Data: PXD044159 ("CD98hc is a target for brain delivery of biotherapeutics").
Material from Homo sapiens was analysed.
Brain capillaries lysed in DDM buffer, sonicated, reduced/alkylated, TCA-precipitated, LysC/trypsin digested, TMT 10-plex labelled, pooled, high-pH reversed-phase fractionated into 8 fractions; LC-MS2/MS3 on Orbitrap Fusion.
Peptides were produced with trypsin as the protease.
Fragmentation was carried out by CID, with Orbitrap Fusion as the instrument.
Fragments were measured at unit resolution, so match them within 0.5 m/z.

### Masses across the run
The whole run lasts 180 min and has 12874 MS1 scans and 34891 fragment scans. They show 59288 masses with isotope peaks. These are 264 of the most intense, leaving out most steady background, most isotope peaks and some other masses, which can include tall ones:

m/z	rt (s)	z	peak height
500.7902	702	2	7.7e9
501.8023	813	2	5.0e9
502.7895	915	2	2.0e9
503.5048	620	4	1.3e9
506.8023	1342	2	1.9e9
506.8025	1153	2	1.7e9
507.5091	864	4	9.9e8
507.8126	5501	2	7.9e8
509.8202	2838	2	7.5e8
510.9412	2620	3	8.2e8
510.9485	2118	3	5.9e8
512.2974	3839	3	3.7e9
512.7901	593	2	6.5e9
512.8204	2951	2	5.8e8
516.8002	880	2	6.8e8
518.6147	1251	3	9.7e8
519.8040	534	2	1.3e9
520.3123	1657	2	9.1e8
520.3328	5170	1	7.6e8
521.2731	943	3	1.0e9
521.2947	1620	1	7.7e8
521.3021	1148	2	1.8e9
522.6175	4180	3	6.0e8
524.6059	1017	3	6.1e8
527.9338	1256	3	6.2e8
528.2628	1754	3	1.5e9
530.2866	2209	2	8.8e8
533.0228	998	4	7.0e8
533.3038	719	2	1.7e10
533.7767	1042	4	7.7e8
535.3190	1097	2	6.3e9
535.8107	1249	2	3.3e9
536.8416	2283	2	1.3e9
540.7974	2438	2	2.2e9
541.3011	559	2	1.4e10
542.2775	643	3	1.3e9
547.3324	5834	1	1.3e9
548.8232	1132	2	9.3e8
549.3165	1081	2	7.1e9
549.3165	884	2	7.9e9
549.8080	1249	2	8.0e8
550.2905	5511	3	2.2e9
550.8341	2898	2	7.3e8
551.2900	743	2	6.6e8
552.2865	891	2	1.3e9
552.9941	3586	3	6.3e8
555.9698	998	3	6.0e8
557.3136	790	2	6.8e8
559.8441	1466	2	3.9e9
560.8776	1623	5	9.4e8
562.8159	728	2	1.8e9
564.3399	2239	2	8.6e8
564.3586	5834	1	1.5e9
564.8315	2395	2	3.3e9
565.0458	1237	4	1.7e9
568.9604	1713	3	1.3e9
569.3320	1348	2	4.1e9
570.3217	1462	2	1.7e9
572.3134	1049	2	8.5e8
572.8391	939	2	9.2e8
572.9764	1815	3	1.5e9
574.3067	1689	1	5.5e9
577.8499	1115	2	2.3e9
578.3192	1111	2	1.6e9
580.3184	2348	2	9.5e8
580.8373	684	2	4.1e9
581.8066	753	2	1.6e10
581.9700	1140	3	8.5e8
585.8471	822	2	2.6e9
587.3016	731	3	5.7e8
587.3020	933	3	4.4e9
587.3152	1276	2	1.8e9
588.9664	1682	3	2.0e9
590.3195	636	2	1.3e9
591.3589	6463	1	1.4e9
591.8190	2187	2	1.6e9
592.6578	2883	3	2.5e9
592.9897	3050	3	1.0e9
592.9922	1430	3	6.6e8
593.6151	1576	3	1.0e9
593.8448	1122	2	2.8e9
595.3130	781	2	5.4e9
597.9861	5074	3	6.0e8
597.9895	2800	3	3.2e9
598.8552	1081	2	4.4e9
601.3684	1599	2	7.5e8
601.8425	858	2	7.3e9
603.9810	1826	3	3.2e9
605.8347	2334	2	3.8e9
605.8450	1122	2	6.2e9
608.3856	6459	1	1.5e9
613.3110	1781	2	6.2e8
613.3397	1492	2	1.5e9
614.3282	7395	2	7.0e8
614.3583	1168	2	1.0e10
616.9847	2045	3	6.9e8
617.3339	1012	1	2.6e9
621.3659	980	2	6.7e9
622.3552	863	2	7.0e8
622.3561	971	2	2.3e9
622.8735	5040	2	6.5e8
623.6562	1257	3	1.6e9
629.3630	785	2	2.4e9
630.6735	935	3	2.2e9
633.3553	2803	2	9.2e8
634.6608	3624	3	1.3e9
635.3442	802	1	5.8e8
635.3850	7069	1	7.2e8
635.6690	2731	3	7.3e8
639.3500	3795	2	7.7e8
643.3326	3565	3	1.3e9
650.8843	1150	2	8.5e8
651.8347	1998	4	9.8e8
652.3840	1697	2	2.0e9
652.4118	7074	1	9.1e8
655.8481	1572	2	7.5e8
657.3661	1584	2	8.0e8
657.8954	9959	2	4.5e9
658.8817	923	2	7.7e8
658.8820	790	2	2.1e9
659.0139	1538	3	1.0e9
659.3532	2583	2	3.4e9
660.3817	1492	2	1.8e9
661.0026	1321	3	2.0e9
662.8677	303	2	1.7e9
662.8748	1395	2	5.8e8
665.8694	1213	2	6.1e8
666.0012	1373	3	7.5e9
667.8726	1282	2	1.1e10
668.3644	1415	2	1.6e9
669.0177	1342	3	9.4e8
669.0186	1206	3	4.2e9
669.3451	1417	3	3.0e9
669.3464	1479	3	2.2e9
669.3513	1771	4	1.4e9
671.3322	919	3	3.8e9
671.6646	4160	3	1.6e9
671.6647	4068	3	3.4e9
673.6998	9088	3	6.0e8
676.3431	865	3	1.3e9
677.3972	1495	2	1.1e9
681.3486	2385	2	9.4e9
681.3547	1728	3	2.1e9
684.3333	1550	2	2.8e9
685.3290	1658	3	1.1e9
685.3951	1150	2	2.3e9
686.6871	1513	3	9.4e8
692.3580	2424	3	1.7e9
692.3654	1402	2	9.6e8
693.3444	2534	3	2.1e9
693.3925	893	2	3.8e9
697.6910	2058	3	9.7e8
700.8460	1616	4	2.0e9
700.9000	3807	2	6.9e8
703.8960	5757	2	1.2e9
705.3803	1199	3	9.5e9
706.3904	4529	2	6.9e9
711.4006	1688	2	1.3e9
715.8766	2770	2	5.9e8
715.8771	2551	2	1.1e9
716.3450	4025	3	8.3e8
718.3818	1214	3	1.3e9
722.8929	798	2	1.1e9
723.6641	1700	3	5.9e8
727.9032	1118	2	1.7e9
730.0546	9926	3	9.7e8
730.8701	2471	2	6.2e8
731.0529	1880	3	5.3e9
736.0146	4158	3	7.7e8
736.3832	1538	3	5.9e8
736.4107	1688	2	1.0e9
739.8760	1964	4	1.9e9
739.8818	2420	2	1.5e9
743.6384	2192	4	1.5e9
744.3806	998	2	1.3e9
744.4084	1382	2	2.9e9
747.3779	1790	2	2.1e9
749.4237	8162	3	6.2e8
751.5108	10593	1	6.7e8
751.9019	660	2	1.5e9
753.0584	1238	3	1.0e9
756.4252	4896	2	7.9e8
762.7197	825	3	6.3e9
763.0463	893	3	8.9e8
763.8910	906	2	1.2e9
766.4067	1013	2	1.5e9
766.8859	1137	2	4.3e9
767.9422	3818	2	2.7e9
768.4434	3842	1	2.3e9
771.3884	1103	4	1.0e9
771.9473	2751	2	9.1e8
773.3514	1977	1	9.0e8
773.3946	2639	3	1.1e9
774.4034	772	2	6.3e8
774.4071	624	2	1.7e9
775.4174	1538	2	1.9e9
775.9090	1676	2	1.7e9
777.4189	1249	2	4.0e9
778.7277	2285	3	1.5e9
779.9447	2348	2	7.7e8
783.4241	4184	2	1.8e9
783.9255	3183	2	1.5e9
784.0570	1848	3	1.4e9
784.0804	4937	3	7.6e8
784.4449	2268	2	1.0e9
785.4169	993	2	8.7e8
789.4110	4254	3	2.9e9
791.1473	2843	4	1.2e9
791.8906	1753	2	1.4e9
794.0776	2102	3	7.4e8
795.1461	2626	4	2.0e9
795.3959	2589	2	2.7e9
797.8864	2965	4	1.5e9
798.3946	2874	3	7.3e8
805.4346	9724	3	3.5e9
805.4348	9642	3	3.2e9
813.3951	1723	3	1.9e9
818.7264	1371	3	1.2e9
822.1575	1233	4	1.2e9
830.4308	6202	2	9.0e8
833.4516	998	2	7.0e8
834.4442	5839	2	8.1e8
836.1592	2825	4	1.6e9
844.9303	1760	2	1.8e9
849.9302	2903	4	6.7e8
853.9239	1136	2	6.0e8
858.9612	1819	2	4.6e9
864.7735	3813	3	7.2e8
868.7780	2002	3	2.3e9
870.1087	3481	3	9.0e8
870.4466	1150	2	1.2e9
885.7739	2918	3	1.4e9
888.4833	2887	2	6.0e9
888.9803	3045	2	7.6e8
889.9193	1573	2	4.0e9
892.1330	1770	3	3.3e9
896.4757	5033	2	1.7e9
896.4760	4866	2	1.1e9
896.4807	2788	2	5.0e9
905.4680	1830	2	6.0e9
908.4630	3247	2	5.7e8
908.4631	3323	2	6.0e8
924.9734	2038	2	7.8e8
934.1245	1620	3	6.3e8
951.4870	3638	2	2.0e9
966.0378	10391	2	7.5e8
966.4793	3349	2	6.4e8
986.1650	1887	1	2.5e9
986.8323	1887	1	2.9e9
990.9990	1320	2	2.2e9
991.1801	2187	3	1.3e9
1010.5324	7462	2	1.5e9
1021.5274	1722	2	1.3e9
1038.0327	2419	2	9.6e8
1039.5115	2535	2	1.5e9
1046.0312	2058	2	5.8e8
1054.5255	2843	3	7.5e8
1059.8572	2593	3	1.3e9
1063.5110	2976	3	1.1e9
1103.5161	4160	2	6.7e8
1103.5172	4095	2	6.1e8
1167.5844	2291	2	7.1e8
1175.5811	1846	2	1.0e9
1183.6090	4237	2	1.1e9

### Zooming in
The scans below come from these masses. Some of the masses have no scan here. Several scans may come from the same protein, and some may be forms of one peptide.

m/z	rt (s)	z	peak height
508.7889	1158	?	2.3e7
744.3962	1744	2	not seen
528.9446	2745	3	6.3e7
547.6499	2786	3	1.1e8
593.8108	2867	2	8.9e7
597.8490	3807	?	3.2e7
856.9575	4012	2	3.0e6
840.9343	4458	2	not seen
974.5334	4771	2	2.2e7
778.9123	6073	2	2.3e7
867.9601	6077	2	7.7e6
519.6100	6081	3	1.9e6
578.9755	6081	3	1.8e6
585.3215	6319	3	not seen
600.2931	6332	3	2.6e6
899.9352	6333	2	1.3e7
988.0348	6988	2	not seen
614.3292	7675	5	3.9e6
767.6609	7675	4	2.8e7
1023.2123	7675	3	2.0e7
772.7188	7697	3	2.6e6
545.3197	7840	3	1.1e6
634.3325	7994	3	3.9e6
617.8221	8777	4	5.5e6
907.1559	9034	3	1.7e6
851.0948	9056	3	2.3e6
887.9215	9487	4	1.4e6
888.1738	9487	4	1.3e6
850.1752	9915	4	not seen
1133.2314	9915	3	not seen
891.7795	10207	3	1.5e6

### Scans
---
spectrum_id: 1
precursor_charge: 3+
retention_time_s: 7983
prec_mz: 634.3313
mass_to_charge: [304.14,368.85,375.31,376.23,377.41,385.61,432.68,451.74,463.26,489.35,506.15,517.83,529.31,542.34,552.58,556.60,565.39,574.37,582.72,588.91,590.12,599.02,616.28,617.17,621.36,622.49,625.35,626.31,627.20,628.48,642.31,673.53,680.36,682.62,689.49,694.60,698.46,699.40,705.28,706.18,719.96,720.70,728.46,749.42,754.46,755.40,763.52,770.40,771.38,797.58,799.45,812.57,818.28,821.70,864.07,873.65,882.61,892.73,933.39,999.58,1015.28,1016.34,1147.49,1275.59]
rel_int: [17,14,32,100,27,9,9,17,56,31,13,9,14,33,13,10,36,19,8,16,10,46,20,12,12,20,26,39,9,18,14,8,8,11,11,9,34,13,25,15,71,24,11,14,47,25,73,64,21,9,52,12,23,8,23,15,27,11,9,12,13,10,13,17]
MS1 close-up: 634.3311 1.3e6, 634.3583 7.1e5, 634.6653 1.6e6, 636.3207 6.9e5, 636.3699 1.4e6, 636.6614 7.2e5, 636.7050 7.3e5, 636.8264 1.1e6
Potential peptides:
* NYDIGAALDTIQYSK[TMT6plex] (0.99)
Labelled peaks: y1 = 376.23, y1 13C = 377.41, y2 = 463.26, b4 = 506.15, b10(2+) = 517.83, y7(2+) = 542.34, b11-H2O(2+) = 565.39, b11(2+) = 574.37, y8(2+) = 599.02, b6-H2O = 616.28, y3 = 626.31, y3 13C = 627.20, parent-H2O(3+) = 628.48, y11(2+) = 698.46, b7 = 705.28, b7 13C = 706.18, b13(2+) = 719.96, y4 = 754.46, y4 13C = 755.40, b14(2+) = 763.52, y13(2+) = 812.57, b8 = 818.28, b9 = 933.39, b11 = 1147.49, b12 = 1275.59

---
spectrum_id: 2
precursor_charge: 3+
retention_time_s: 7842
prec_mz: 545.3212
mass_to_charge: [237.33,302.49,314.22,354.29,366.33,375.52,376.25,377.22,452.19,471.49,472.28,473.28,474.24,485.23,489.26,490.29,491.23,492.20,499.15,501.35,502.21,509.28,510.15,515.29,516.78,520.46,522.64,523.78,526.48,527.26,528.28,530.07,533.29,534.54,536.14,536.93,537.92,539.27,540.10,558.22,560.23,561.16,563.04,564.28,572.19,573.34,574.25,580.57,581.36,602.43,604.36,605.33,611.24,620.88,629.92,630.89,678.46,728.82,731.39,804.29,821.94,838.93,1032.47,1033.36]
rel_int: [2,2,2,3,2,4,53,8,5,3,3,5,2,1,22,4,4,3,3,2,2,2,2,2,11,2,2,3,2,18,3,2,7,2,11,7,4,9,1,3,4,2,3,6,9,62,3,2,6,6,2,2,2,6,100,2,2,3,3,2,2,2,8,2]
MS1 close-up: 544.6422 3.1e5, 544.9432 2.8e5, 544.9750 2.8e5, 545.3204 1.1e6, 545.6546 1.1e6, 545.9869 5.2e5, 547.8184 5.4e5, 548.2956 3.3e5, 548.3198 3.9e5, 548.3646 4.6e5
Potential peptides:
* [TMT6plex]-DEQSTLQ[Deamidated]LLK[TMT6plex] (0.95)
Labelled peaks: y1 = 376.25, y1 13C = 377.22, b6(2+) = 452.19, y6(2+) = 473.28, y2 = 489.26, y2 13C = 490.29, y7(2+) or b7(2+) = 516.78, parent-H2O(3+) = 539.27, y8-H2O(2+) or y8-NH3(2+) = 572.19, b8(2+) = 573.34, y3 = 602.43, b9(2+) = 629.92, y4 = 731.39, b7 = 1032.47, b7 13C = 1033.36

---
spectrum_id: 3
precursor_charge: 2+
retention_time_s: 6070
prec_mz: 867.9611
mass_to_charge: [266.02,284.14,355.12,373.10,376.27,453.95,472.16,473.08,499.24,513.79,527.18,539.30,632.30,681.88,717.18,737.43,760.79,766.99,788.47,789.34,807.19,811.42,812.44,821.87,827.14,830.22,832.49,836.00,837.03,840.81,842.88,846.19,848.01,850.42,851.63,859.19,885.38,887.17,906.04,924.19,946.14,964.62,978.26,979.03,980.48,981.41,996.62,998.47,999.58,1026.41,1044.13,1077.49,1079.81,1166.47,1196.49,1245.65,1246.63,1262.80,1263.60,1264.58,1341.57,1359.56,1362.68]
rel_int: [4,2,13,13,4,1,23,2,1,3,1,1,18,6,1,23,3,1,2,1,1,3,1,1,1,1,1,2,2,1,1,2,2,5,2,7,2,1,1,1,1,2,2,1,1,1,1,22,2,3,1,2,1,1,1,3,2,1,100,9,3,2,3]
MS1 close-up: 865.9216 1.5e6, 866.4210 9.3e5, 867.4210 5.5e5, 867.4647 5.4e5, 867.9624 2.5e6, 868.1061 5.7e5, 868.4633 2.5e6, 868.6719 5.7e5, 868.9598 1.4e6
Potential peptides:
* [Acetyl]-ATSAVPSDNLPTYK[TMT6plex] (0.99)
Labelled peaks: b3-H2O = 284.14, b4-H2O = 355.12, b4 = 373.10, y1 = 376.27, b5 = 472.16, b5 13C = 473.08, y9(2+) = 632.30, y10(2+) = 681.88, y4 = 737.43, y12(2+) = 760.79, y13(2+) = 811.42, y5 = 850.42, y6 = 964.62, b10 = 998.47, b10 13C = 999.58, y9-H2O = 1245.65, y9 = 1263.60, y9 13C = 1264.58, b13-H2O = 1341.57, y10 = 1362.68

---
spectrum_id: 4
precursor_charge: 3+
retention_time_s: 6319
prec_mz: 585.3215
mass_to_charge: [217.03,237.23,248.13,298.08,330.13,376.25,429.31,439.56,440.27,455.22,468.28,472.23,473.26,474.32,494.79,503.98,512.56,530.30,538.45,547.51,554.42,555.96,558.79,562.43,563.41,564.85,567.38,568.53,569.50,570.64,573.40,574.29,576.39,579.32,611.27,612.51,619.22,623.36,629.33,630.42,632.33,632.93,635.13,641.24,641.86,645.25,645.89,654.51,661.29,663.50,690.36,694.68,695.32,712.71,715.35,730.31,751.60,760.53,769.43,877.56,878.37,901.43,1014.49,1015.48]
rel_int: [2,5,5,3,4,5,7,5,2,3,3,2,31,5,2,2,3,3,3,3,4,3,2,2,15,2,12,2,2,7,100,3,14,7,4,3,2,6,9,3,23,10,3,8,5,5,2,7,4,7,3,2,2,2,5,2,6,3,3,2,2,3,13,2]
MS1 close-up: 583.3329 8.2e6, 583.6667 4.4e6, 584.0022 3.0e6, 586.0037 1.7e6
Potential peptides:
* SELVTVTESFSTPK[TMT6plex] (0.99)
Labelled peaks: b2 = 217.03, b3 = 330.13, y1 = 376.25, b4 = 429.31, y2 = 473.26, y2 13C = 474.32, b5 = 530.30, y8(2+) = 563.41, b6 = 629.33, b6 13C = 630.42, b12-H2O(2+) = 632.33, b12(2+) = 641.24, y4 = 661.29, y10(2+) = 663.50, b7 = 730.31, y12(2+) = 769.43

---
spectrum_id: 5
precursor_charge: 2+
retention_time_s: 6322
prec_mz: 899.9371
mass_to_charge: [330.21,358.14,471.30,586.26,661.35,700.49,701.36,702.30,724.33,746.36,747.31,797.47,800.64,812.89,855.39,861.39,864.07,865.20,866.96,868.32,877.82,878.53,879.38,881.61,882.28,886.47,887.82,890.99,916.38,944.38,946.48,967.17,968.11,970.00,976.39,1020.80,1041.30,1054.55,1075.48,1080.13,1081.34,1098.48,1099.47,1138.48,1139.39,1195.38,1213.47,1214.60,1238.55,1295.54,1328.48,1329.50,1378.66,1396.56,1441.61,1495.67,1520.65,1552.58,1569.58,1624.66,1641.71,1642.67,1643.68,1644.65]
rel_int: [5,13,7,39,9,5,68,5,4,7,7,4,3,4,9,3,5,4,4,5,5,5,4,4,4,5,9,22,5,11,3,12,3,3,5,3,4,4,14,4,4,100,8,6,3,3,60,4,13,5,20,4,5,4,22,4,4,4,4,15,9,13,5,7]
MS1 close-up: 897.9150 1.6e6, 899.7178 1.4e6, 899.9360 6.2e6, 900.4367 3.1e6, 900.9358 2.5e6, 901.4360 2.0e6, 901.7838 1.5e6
Potential peptides:
* [TMT6plex]-QIDDGWMYGTVER (0.99)
Labelled peaks: a1 = 330.21, b1 = 358.14, b2 = 471.30, b3 = 586.26, b4 = 701.36, b4 13C = 702.30, y6 = 724.33, y7 = 855.39, parent-H2O(2+) = 890.99, b6 = 944.38, b7 = 1075.48, y9 = 1098.48, y9 13C = 1099.47, y10 = 1213.47, y10 13C = 1214.60, b8 = 1238.55, b9 = 1295.54, y11 = 1328.48, y11 13C = 1329.50, b10-H2O = 1378.66, b10 = 1396.56, y12 = 1441.61, b11 = 1495.67, b12 = 1624.66

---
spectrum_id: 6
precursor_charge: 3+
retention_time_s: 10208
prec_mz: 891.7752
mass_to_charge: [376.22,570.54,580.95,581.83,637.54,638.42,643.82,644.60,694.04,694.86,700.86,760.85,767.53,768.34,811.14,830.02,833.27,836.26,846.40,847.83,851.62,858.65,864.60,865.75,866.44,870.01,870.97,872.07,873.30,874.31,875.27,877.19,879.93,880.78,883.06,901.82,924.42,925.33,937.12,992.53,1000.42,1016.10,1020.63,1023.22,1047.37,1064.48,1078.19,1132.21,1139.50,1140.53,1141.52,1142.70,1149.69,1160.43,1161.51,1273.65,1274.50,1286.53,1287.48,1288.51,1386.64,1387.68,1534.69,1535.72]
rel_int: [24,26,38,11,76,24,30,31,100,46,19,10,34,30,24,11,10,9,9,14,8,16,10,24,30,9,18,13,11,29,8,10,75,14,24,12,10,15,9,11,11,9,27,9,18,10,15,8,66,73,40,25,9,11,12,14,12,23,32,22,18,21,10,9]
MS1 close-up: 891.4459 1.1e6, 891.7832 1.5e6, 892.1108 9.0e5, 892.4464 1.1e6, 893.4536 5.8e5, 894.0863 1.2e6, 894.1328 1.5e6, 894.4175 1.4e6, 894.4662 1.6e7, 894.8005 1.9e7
Potential peptides:
* [TMT6plex]-TSGNVEDDLIIFPDDC[Carbamidomethyl]EFK[TMT6plex] picked at isotope +1 (0.65)
Labelled peaks: y1 = 376.22, b9(2+) = 580.95, b10(2+) = 637.54, y8(2+) = 643.82, b11(2+) = 694.04, b12(2+) = 767.53, b14-H2O(2+) = 864.60, y12(2+) = 870.97, b8 = 1047.37, y7 = 1139.50, b9 = 1160.43, b10 = 1273.65, b10 13C = 1274.50, y8 = 1286.53, b11 = 1386.64

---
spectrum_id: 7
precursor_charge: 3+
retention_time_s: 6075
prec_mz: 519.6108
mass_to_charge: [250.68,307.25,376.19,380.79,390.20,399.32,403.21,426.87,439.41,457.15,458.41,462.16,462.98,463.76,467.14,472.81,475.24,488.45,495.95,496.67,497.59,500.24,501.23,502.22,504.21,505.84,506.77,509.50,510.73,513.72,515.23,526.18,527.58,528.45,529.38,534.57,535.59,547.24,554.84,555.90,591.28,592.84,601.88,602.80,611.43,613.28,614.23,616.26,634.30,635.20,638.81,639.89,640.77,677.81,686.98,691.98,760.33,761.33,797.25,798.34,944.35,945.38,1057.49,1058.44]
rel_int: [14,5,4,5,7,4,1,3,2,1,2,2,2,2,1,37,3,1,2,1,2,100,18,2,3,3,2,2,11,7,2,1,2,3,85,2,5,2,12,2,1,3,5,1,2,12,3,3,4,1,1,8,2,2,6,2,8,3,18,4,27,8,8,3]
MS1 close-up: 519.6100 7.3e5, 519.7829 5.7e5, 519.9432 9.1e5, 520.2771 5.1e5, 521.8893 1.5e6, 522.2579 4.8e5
Potential peptides:
* [TMT6plex]-STESYFIPEVR (0.99)
Labelled peaks: y4(2+) = 250.68, y5(2+) = 307.25, y6(2+) = 380.79, b5(2+) = 399.32, y7(2+) = 462.16, b6-H2O(2+) = 463.76, b6(2+) = 472.81, y4 = 500.24, y4 13C = 501.23, y8(2+) = 505.84, b7(2+) = 529.38, y5 = 613.28, y5 13C = 614.23, b4-H2O = 616.26, b4 = 634.30, b4 13C = 635.20, b10(2+) = 691.98, y6 = 760.33, y6 13C = 761.33, b5 = 797.25, b5 13C = 798.34, b6 = 944.35, b6 13C = 945.38, b7 = 1057.49, b7 13C = 1058.44

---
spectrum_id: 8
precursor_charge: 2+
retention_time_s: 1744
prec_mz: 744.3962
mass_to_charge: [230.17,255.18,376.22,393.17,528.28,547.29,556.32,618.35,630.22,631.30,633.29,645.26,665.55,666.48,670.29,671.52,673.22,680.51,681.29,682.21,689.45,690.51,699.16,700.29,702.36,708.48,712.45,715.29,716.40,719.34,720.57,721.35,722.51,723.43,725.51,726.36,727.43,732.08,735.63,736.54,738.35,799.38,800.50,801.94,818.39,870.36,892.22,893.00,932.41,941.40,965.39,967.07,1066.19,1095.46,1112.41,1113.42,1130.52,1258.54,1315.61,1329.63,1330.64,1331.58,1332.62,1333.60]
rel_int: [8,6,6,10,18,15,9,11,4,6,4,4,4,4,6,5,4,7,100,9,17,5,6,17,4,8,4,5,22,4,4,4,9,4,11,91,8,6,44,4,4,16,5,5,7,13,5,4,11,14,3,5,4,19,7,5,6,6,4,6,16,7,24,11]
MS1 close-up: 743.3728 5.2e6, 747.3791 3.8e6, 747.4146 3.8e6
Potential peptides:
* [TMT6plex]-YYNEAAGNK[TMT6plex] (0.99)
Labelled peaks: y1 = 376.22, b1 = 393.17, a2 = 528.28, y3 = 547.29, b2 = 556.32, y4 = 618.35, b3 = 670.29, y5 = 689.45, y5 13C = 690.51, parent-H2O(2+) = 735.63, b4 = 799.38, y6 = 818.39, b5 = 870.36, y7 = 932.41, b6 = 941.40, y8 or b8-NH3 = 1095.46, b8 = 1112.41, b8 13C = 1113.42

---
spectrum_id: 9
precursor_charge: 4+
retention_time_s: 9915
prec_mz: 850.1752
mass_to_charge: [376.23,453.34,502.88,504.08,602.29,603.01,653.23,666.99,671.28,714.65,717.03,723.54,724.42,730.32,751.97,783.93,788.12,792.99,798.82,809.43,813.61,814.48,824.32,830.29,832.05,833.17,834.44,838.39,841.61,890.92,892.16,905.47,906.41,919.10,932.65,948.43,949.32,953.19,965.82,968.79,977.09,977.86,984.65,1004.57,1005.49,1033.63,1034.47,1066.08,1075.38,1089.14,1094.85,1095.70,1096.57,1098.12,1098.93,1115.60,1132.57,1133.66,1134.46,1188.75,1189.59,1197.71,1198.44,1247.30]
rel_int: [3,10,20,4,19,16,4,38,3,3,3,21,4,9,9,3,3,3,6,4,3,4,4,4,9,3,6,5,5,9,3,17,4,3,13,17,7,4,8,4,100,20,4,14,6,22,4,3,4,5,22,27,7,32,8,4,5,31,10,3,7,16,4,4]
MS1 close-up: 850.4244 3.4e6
Potential peptides:
* [TMT6plex]-ALLGSYAVQAELGDYDAEEHVGNYVSELR (0.99)
Labelled peaks: b7(2+) = 453.34, b8(2+) = 502.88, b10(2+) = 602.29, b11(2+) = 666.99, b5 = 671.28, b12(2+) = 723.54, y13(2+) or b13(2+) = 751.97, y22(3+) = 832.05, b6 = 834.44, y15(2+) or b15(2+) = 890.92, b7 = 905.47, b7 13C = 906.41, y16(2+) or b16(2+) = 948.43, y17(2+) = 977.09, b8 = 1004.57, b8 13C = 1005.49, y18(2+) = 1033.63, y19(2+) = 1098.12, b9-NH3 = 1115.60, b9 = 1132.57, y20(2+) = 1133.66, y21(2+) = 1197.71, y22(2+) = 1247.30

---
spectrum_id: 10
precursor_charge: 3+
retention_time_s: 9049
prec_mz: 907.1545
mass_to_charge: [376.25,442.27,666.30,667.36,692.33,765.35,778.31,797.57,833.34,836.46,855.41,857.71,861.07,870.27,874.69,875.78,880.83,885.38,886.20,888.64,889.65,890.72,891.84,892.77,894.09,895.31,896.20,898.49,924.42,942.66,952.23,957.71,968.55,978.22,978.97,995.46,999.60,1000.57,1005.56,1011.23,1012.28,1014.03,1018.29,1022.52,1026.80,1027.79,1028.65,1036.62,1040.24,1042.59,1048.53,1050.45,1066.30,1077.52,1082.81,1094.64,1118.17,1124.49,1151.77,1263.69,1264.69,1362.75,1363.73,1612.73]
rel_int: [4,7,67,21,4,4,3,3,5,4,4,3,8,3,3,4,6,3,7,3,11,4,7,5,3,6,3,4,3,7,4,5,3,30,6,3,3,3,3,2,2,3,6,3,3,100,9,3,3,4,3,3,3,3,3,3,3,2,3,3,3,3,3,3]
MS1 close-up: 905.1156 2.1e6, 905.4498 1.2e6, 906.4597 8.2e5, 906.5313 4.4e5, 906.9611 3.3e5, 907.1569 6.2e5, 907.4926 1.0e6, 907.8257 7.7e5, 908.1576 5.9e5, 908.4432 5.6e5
Potential peptides:
* [TMT6plex]-VLPPEVADGGVVDSGVYAVPPPAER (0.99)
Labelled peaks: b2 = 442.27, y6 = 666.30, y6 13C = 667.36, y15(2+) = 778.31, y8 = 836.46, b16(2+) = 861.07, b17(2+) = 942.66, y20(2+) or b18(2+) = 978.22, y9 = 999.60, b19(2+) = 1027.79, y21(2+) = 1042.59, b8 = 1050.45, b11 = 1263.69, b11 13C = 1264.69, b12 = 1362.75, b12 13C = 1363.73, y16 = 1612.73

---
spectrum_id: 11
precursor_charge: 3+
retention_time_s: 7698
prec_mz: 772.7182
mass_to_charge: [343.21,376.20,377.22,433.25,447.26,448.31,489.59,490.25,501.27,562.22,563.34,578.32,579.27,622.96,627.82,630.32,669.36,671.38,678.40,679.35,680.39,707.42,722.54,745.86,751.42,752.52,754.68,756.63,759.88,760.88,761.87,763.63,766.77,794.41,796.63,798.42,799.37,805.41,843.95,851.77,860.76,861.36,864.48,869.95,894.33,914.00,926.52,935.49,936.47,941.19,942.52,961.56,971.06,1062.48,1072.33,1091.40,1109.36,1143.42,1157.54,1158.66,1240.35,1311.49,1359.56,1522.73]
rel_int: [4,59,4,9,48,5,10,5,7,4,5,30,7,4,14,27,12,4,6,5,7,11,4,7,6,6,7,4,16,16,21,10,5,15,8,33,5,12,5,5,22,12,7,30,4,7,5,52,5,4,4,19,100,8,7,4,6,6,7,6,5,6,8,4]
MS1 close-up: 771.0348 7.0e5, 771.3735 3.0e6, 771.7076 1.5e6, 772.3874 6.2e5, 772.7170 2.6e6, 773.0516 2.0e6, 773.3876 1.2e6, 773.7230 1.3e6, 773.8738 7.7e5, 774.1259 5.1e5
Potential peptides:
* [TMT6plex]-LSAEPAPDFSDYSEMAK[TMT6plex] (0.99)
Labelled peaks: b1 = 343.21, y1 = 376.20, y1 13C = 377.22, y2 = 447.26, y2 13C = 448.31, b3 = 501.27, y3 = 578.32, b10(2+) = 622.96, b4 = 630.32, b11-H2O(2+) = 671.38, b11(2+) = 680.39, y4 = 707.42, y11(2+) = 759.88, b12(2+) = 761.87, y5 = 794.41, b6 = 798.42, b6 13C = 799.37, b13(2+) = 805.41, y13(2+) = 843.95, b14-H2O(2+) = 860.76, b14(2+) = 869.95, b15-H2O(2+) = 926.52, b15(2+) = 935.49, b16(2+) = 971.06, b9 = 1157.54, b9 13C = 1158.66, b11 = 1359.56, b12 = 1522.73

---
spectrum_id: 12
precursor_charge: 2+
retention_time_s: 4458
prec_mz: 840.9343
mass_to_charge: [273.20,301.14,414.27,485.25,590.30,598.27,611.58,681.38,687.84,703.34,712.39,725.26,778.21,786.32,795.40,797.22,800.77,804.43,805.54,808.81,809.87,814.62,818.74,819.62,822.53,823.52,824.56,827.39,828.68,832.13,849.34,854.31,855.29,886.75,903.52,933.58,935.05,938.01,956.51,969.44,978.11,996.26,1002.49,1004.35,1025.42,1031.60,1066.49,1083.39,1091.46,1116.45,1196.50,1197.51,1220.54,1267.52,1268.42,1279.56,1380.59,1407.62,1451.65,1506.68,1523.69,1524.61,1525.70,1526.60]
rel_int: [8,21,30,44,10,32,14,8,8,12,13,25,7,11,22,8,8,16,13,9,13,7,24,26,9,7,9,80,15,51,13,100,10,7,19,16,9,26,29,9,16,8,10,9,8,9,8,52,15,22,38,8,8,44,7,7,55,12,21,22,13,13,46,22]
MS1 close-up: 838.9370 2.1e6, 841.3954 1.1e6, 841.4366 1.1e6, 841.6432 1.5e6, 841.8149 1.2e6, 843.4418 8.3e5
Potential peptides:
* [TMT6plex]-ALAINDEC[Carbamidomethyl]YQVR (0.99)
Labelled peaks: a1 = 273.20, b1 = 301.14, b2 = 414.27, b3 = 485.25, b4 = 598.27, b5 = 712.39, y5 = 725.26, b6 = 827.39, parent-H2O(2+) = 832.13, y6 = 854.31, y6 13C = 855.29, b7 = 956.51, y7 = 969.44, y8 = 1083.39, b8 = 1116.45, y9 = 1196.50, y9 13C = 1197.51, y10 = 1267.52, y10 13C = 1268.42, b9 = 1279.56, y11 = 1380.59, b10 = 1407.62, b11 = 1506.68

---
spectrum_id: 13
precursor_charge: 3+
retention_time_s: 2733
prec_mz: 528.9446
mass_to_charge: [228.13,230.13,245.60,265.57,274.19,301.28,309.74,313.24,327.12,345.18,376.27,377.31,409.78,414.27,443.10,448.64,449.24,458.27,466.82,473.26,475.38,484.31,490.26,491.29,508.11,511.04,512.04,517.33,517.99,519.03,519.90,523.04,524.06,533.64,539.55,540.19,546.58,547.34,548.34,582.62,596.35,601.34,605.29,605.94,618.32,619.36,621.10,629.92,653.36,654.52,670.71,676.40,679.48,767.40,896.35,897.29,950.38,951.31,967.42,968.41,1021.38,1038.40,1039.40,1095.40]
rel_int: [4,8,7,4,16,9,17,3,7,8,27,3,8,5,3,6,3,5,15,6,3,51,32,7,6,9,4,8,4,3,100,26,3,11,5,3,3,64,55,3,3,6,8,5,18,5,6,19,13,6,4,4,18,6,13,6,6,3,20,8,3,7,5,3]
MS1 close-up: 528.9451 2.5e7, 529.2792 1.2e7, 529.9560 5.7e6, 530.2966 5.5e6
Relative to scan 8, the neutral mass is about 97.03 Da heavier. Recurring here: scan 8's y1, y3 and y4. Moved by the same mass: scan 8's b2 to 653.36 (b5 here), b3 to 767.40 (b6 here), b4 to 896.35 (b7 here), b5 to 967.42 (b8 here), b6 to 1038.40 (b9 here).
Potential peptides:
* INVYYNEAAGNK[TMT6plex] (0.99)
Labelled peaks: b2 = 228.13, y3(2+) = 274.19, y4(2+) = 309.74, y5(2+) = 345.18, y1 = 376.27, y1 13C = 377.31, y6(2+) = 409.78, y7(2+) = 466.82, b8(2+) = 484.31, y2 or b4 = 490.26, b9(2+) = 519.90, parent-H2O(3+) = 523.04, y3 = 547.34, y4-NH3 = 601.34, b11(2+) = 605.29, y4 = 618.32, y4 13C = 619.36, y9(2+) = 629.92, b5 = 653.36, b5 13C = 654.52, y10(2+) = 679.48, b6 = 767.40, b7 = 896.35, b7 13C = 897.29, b8-NH3 = 950.38, b8-NH3 13C = 951.31, b8 = 967.42, b8 13C = 968.41, b9 = 1038.40, b9 13C = 1039.40

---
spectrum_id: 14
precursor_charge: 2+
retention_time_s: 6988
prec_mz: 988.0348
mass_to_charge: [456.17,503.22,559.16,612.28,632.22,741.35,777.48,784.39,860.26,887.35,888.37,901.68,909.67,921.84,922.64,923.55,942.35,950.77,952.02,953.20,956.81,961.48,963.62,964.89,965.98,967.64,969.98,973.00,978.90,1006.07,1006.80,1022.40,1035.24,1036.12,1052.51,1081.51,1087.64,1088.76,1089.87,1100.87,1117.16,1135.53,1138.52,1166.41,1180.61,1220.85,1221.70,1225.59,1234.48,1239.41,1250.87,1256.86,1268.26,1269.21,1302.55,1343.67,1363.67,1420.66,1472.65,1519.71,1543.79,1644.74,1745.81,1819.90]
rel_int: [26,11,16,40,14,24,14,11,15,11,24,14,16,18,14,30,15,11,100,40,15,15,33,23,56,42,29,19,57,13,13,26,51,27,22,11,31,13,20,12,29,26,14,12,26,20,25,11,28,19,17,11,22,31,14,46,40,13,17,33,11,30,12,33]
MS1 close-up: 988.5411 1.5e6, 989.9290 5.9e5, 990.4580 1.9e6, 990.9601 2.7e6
Potential peptides:
* [TMT6plex]-TTAEYQVLVEGVPSPR (0.99)
Labelled peaks: y4 = 456.17, b3 = 503.22, y6 = 612.28, b4 = 632.22, y7 = 741.35, b6 = 923.55, parent-H2O(2+) = 978.90, b7 = 1022.40, y10 = 1052.51, b8 = 1135.53, y11 = 1180.61, b9 = 1234.48, y12 = 1343.67, b10 = 1363.67, b11 = 1420.66, y13 = 1472.65, b12 = 1519.71, y14 = 1543.79, y15 = 1644.74

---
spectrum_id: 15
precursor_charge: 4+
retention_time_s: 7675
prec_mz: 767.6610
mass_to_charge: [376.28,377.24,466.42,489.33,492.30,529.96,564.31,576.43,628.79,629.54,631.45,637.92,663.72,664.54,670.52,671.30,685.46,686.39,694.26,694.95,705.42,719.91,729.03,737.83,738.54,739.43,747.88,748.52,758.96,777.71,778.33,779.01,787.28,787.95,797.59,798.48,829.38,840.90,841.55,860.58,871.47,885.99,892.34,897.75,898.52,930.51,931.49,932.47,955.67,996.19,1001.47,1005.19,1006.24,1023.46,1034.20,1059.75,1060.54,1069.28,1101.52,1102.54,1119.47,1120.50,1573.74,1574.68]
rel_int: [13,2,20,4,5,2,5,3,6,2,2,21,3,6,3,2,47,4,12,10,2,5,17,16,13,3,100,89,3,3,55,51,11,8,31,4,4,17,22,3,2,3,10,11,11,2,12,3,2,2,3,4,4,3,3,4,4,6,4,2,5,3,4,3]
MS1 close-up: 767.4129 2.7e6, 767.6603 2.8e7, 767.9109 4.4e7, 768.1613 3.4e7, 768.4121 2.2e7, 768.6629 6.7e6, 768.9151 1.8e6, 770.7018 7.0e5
Potential peptides:
* [TMT6plex]-GDTPASATAGDTLSVPAPAVQPEESLK[TMT6plex] (0.99)
Labelled peaks: y1 = 376.28, y1 13C = 377.24, y6(2+) = 466.42, y2 = 489.33, y3 = 576.43, b12(2+) = 637.92, b13-H2O(2+) = 685.46, b13(2+) = 694.26, y4 = 705.42, b14-H2O(2+) = 729.03, b14(2+) = 737.83, y12(2+) = 747.88, b15-H2O(2+) = 778.33, b15(2+) = 787.28, y13(2+) = 797.59, b7 = 829.38, y14(2+) = 840.90, b17(2+) = 871.47, y15(2+) = 897.75, b8 = 930.51, y6 = 931.49, y6 13C = 932.47, b19(2+) = 955.67, b9 = 1001.47, b20(2+) = 1005.19, y18(2+) = 1034.20, y7 = 1059.75, b21(2+) = 1069.28, b15 = 1573.74, b15 13C = 1574.68

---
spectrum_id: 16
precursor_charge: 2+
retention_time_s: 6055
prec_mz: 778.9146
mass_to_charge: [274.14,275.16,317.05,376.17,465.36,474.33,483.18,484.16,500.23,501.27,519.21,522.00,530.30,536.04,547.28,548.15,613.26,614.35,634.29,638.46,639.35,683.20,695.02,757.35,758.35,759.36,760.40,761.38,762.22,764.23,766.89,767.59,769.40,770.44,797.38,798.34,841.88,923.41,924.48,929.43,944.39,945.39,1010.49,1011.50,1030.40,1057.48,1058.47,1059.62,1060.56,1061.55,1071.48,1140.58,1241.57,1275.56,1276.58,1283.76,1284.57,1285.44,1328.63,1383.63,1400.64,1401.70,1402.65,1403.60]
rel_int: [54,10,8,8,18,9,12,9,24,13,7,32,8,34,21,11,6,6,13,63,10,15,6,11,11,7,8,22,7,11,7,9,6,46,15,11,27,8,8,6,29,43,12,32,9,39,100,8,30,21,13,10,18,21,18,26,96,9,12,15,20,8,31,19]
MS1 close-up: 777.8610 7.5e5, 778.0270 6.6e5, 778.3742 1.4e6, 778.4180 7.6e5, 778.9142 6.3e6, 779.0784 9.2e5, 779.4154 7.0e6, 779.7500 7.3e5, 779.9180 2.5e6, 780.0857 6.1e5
Same neutral mass as scan 7, at another charge and at about the same time. The peaks in common include scan 7's b4, b5, b6, b7, y4, y5 and y6.
Potential peptides:
* [TMT6plex]-STESYFIPEVR (0.99)
Labelled peaks: y2 = 274.14, b1 = 317.05, y4-NH3 = 483.18, y4 = 500.23, a3 = 519.21, b3-NH3 = 530.30, b3 = 547.28, y5 = 613.26, b4 = 634.29, y6 = 760.40, a5 = 769.40, b5 = 797.38, y7 = 923.41, b6 = 944.39, y8 = 1010.49, b7 = 1057.48

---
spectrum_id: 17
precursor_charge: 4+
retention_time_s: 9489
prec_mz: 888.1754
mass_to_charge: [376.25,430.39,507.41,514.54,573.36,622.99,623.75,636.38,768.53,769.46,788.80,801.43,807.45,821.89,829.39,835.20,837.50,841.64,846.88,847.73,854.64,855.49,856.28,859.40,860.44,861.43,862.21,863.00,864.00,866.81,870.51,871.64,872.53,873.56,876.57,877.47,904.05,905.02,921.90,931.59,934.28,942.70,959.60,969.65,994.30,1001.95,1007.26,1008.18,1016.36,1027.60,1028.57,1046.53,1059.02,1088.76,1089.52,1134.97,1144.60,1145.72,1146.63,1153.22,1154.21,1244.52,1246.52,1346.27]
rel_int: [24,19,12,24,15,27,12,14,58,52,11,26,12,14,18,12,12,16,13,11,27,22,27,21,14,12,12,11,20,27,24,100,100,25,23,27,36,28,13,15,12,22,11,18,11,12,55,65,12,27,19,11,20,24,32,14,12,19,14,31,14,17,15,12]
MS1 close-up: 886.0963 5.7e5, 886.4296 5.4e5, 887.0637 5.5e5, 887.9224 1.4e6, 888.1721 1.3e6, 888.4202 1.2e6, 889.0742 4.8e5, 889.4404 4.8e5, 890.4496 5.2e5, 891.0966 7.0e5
Potential peptides:
* [TMT6plex]-SPVDESGDEVQYGDVPVENGM[Oxidation]APFFEMK[TMT6plex] picked at isotope +2 (0.70)
* [TMT6plex]-SPVDESGDEVQYGDVPVEN[Deamidated]GM[Oxidation]APFFEMK[TMT6plex] picked at isotope +1 (0.10)
* [TMT6plex]-SPVDESGDEVQYGDVP[Oxidation]VENGMAPFFEMK[TMT6plex] picked at isotope +2 (0.10)
Labelled peaks (top candidate): y1 = 376.25, y2 = 507.41, y3 = 636.38, b14(2+) = 854.64, y13(2+) = 871.64, b15(2+) = 904.05, b17(2+) = 1001.95, y16(2+) = 1007.26, b8 = 1016.36, y6 = 1027.60, y6 13C = 1028.57, y17(2+) = 1088.76, b10 = 1244.52

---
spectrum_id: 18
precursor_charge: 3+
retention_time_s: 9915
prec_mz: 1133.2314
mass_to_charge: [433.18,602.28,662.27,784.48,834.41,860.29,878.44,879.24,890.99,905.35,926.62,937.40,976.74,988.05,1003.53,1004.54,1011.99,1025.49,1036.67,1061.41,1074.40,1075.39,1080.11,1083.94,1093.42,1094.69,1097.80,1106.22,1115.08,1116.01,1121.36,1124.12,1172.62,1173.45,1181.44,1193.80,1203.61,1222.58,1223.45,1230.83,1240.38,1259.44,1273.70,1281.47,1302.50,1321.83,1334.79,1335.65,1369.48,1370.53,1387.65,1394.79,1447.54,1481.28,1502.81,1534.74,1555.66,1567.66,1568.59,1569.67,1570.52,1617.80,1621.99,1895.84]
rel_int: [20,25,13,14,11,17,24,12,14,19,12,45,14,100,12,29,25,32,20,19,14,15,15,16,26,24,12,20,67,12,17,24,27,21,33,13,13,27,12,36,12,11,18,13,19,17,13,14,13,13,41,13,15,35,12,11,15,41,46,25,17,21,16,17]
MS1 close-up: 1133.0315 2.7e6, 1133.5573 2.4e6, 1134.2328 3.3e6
The same neutral mass as scan 9, at another charge and at about the same time. Recurring here: that scan's b6, b7, b8 and y19(2+).
Potential peptides:
* [TMT6plex]-ALLGSYAVQAELGDYDAEEHVGNYVSELR (0.99)
Labelled peaks: b6 = 834.41, y15(2+) or b15(2+) = 890.99, b7 = 905.35, y8 = 937.40, b8 = 1004.54, y9 = 1036.67, y19(2+) = 1097.80, b20-H2O(2+) = 1172.62, b20(2+) = 1181.44, b10 = 1203.61, b21(2+) = 1230.83, b22(2+) = 1259.44, y23-H2O(2+) = 1273.70, y11 = 1302.50, b25(2+) = 1447.54, b13 or y13 = 1502.81, b27(2+) = 1555.66, b14 or y14 = 1617.80, y16 or b16 = 1895.84

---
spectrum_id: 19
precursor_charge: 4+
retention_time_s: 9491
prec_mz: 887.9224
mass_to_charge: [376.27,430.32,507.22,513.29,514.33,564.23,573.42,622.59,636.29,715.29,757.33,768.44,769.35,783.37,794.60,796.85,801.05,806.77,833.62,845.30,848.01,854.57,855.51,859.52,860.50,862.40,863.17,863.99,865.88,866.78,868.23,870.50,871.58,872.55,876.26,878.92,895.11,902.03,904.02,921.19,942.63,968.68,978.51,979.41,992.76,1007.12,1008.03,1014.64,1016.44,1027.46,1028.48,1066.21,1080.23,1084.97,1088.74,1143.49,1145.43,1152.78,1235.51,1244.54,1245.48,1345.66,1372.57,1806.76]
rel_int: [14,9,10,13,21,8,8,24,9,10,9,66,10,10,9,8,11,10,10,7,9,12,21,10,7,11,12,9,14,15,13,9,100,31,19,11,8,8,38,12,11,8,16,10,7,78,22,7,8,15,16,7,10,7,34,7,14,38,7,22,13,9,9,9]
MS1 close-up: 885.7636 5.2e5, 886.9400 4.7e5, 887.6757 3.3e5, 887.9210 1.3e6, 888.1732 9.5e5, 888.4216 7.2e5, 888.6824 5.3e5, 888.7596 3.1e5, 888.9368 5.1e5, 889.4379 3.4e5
Potential peptides:
* [TMT6plex]-SPVDESGDEVQYGDVPVENGM[Oxidation]APFFEMK[TMT6plex] picked at isotope +1 (0.75)
* [TMT6plex]-SPVDESGDEVQYGDVP[Oxidation]VENGMAPFFEMK[TMT6plex] picked at isotope +1 (0.20)
The fragments leave the site open.
Labelled peaks (top candidate): y1 = 376.27, y2 = 507.22, b3 = 513.29, y6(2+) = 514.33, b9(2+) = 573.42, y3 = 636.29, b5 = 757.33, b12(2+) = 768.44, y4 = 783.37, b13(2+) = 796.85, b14-H2O(2+) = 845.30, b14(2+) = 854.57, y13(2+) = 871.58, b15-H2O(2+) = 895.11, b15(2+) = 904.02, y14(2+) = 921.19, y15(2+) = 978.51, y16(2+) = 1007.12, b8 = 1016.44, y6 = 1027.46, y17(2+) = 1088.74, b9 = 1145.43, y18(2+) = 1152.78, b10 = 1244.54, b11 = 1372.57, b15 = 1806.76

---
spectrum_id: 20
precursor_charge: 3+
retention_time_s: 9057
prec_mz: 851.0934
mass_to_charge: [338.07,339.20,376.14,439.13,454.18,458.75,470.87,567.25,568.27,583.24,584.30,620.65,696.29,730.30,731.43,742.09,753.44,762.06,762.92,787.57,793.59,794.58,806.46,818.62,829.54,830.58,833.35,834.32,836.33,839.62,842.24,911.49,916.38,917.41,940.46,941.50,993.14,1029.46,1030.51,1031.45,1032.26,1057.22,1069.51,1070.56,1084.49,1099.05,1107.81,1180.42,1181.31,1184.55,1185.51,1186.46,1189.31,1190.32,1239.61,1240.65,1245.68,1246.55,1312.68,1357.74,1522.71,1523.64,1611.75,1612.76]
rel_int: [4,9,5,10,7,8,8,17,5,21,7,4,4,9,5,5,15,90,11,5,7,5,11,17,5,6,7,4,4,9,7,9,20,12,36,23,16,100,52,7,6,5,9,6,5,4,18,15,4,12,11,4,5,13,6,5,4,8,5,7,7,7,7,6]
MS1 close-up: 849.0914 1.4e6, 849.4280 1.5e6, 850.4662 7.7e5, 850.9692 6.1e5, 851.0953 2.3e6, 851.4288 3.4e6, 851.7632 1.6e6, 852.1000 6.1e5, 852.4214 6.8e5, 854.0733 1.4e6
Potential peptides:
* [TMT6plex]-EQNWELPLQDEPLYQTYR (0.99)
Labelled peaks: y2 = 338.07, y3 = 439.13, y7(2+) = 470.87, y4 = 567.25, y4 13C = 568.27, b3-H2O = 583.24, y5 = 730.30, y5 13C = 731.43, y12(2+) = 762.06, b11(2+) = 806.46, y13(2+) = 818.62, b13(2+) = 911.49, b5 = 916.38, b5 13C = 917.41, y7 = 940.46, y7 13C = 941.50, b14(2+) = 993.14, b6 = 1029.46, b6 13C = 1030.51, b15(2+) = 1057.22, y8 = 1069.51, y8 13C = 1070.56, b16(2+) = 1107.81, y9 = 1184.55, b8 = 1239.61, b8 13C = 1240.65, y10 = 1312.68, y12 = 1522.71, y12 13C = 1523.64, b11 = 1611.75, b11 13C = 1612.76

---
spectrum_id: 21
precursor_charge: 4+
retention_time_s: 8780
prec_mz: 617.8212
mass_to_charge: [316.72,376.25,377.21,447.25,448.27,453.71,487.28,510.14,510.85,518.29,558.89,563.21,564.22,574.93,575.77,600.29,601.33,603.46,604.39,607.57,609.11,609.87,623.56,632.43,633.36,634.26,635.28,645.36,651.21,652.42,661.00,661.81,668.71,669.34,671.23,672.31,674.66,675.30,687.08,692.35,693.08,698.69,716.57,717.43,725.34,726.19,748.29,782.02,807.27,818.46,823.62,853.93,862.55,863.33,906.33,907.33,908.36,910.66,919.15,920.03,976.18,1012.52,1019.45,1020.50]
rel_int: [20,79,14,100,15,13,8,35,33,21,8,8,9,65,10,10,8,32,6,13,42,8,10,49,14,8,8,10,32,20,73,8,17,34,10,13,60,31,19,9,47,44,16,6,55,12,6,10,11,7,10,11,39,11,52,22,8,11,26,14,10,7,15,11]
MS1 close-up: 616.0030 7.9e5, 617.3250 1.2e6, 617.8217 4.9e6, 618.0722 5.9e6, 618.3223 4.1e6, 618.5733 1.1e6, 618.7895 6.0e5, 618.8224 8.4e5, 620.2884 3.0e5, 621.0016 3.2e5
Potential peptides: no peptide assigned

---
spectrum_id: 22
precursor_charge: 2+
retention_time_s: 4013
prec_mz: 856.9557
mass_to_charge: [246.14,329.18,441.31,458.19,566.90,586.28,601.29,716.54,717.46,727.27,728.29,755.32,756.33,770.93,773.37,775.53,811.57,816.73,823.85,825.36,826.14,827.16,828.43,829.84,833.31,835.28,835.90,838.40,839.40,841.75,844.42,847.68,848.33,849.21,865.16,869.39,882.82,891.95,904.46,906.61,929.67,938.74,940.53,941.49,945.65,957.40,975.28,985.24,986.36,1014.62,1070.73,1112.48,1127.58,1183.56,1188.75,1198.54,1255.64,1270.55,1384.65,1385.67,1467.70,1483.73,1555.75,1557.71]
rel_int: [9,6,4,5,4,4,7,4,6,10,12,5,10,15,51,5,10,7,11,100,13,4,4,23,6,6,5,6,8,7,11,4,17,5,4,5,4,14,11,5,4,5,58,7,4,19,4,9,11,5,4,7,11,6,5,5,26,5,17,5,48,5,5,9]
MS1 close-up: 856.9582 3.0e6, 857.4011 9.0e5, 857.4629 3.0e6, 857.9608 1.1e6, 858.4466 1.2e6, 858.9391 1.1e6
Potential peptides:
* [TMT6plex]-VNSAGDAIGLQPDAR (0.99)
Labelled peaks: y2 = 246.14, b1 = 329.18, y4 = 458.19, y5 = 586.28, b4 = 601.29, b6-H2O = 755.32, y7 or b6-NH3 = 756.33, b6 = 773.37, b7 = 844.42, y8 = 869.39, y9 = 940.53, y9 13C = 941.49, b8 = 957.40, b9 = 1014.62, y11 = 1112.48, b10 = 1127.58, y12 = 1183.56, b11 = 1255.64, y13 = 1270.55, y14 = 1384.65, y14 13C = 1385.67, b13 = 1467.70

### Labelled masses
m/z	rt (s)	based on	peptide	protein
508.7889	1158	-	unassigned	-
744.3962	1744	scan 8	[TMT6plex]-YYNEAAGNK[TMT6plex]	TUBB2A
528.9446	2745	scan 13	INVYYNEAAGNK[TMT6plex]	TUBB2A
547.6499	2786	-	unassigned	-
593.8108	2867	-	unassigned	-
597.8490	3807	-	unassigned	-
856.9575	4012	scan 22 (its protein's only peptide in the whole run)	[TMT6plex]-VNSAGDAIGLQPDAR	RAPGEF3 (rests on one peptide)
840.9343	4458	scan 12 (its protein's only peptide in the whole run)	[TMT6plex]-ALAINDEC[Carbamidomethyl]YQVR	PDS5B (rests on one peptide)
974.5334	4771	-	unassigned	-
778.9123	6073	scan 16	[TMT6plex]-STESYFIPEVR	PECAM1
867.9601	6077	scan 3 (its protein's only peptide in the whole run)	[Acetyl]-ATSAVPSDNLPTYK[TMT6plex]	MRAS (rests on one peptide)
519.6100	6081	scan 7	[TMT6plex]-STESYFIPEVR	PECAM1
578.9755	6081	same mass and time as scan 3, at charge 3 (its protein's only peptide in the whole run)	[Acetyl]-ATSAVPSDNLPTYK[TMT6plex]	MRAS (rests on one peptide)
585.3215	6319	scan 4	SELVTVTESFSTPK[TMT6plex]	PECAM1
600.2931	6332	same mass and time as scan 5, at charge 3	[TMT6plex]-QIDDGWMYGTVER	LASP1
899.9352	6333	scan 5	[TMT6plex]-QIDDGWMYGTVER	LASP1
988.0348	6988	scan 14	[TMT6plex]-TTAEYQVLVEGVPSPR	PECAM1
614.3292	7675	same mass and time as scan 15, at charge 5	[TMT6plex]-GDTPASATAGDTLSVPAPAVQPEESLK[TMT6plex]	a variant or close relative of IMMT
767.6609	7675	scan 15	[TMT6plex]-GDTPASATAGDTLSVPAPAVQPEESLK[TMT6plex]	a variant or close relative of IMMT
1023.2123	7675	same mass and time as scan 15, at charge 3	[TMT6plex]-GDTPASATAGDTLSVPAPAVQPEESLK[TMT6plex]	a variant or close relative of IMMT
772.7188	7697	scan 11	[TMT6plex]-LSAEPAPDFSDYSEMAK[TMT6plex]	RTN4
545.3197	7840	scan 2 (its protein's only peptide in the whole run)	[TMT6plex]-DEQSTLQ[Deamidated]LLK[TMT6plex]	SPTBN4 (rests on one peptide)
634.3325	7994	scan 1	NYDIGAALDTIQYSK[TMT6plex]	SQSTM1
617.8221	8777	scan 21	unassigned	-
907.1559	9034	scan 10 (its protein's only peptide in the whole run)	[TMT6plex]-VLPPEVADGGVVDSGVYAVPPPAER	BCAR1 (rests on one peptide)
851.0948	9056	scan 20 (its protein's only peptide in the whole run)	[TMT6plex]-EQNWELPLQDEPLYQTYR	ARHGEF15 (rests on one peptide)
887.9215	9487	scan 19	[TMT6plex]-SPVDESGDEVQYGDVPVENGM[Oxidation]APFFEMK[TMT6plex] picked at isotope +1 (site uncertain)	PALLD
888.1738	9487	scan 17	[TMT6plex]-SPVDESGDEVQYGDVPVENGM[Oxidation]APFFEMK[TMT6plex] picked at isotope +2 (modification uncertain)	PALLD
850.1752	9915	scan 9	[TMT6plex]-ALLGSYAVQAELGDYDAEEHVGNYVSELR	EPB41L1
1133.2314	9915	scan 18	[TMT6plex]-ALLGSYAVQAELGDYDAEEHVGNYVSELR	EPB41L1
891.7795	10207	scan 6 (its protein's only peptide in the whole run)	[TMT6plex]-TSGNVEDDLIIFPDDC[Carbamidomethyl]EFK[TMT6plex] picked at isotope +1 (uncertain)	ADRM1, if the peptide is right (rests on one peptide)

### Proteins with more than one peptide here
- Scans 4, 7, 14 and 16: 3 peptides of Platelet endothelial cell adhesion molecule (PECAM1, P16284). These scans cover residues 90-100, 119-134 and 224-237 of its 738 residues.
- Scans 8 and 13: 2 peptides of Tubulin beta-2A chain (TUBB2A, Q13885). These scans cover residues 47-58 of its 445 residues.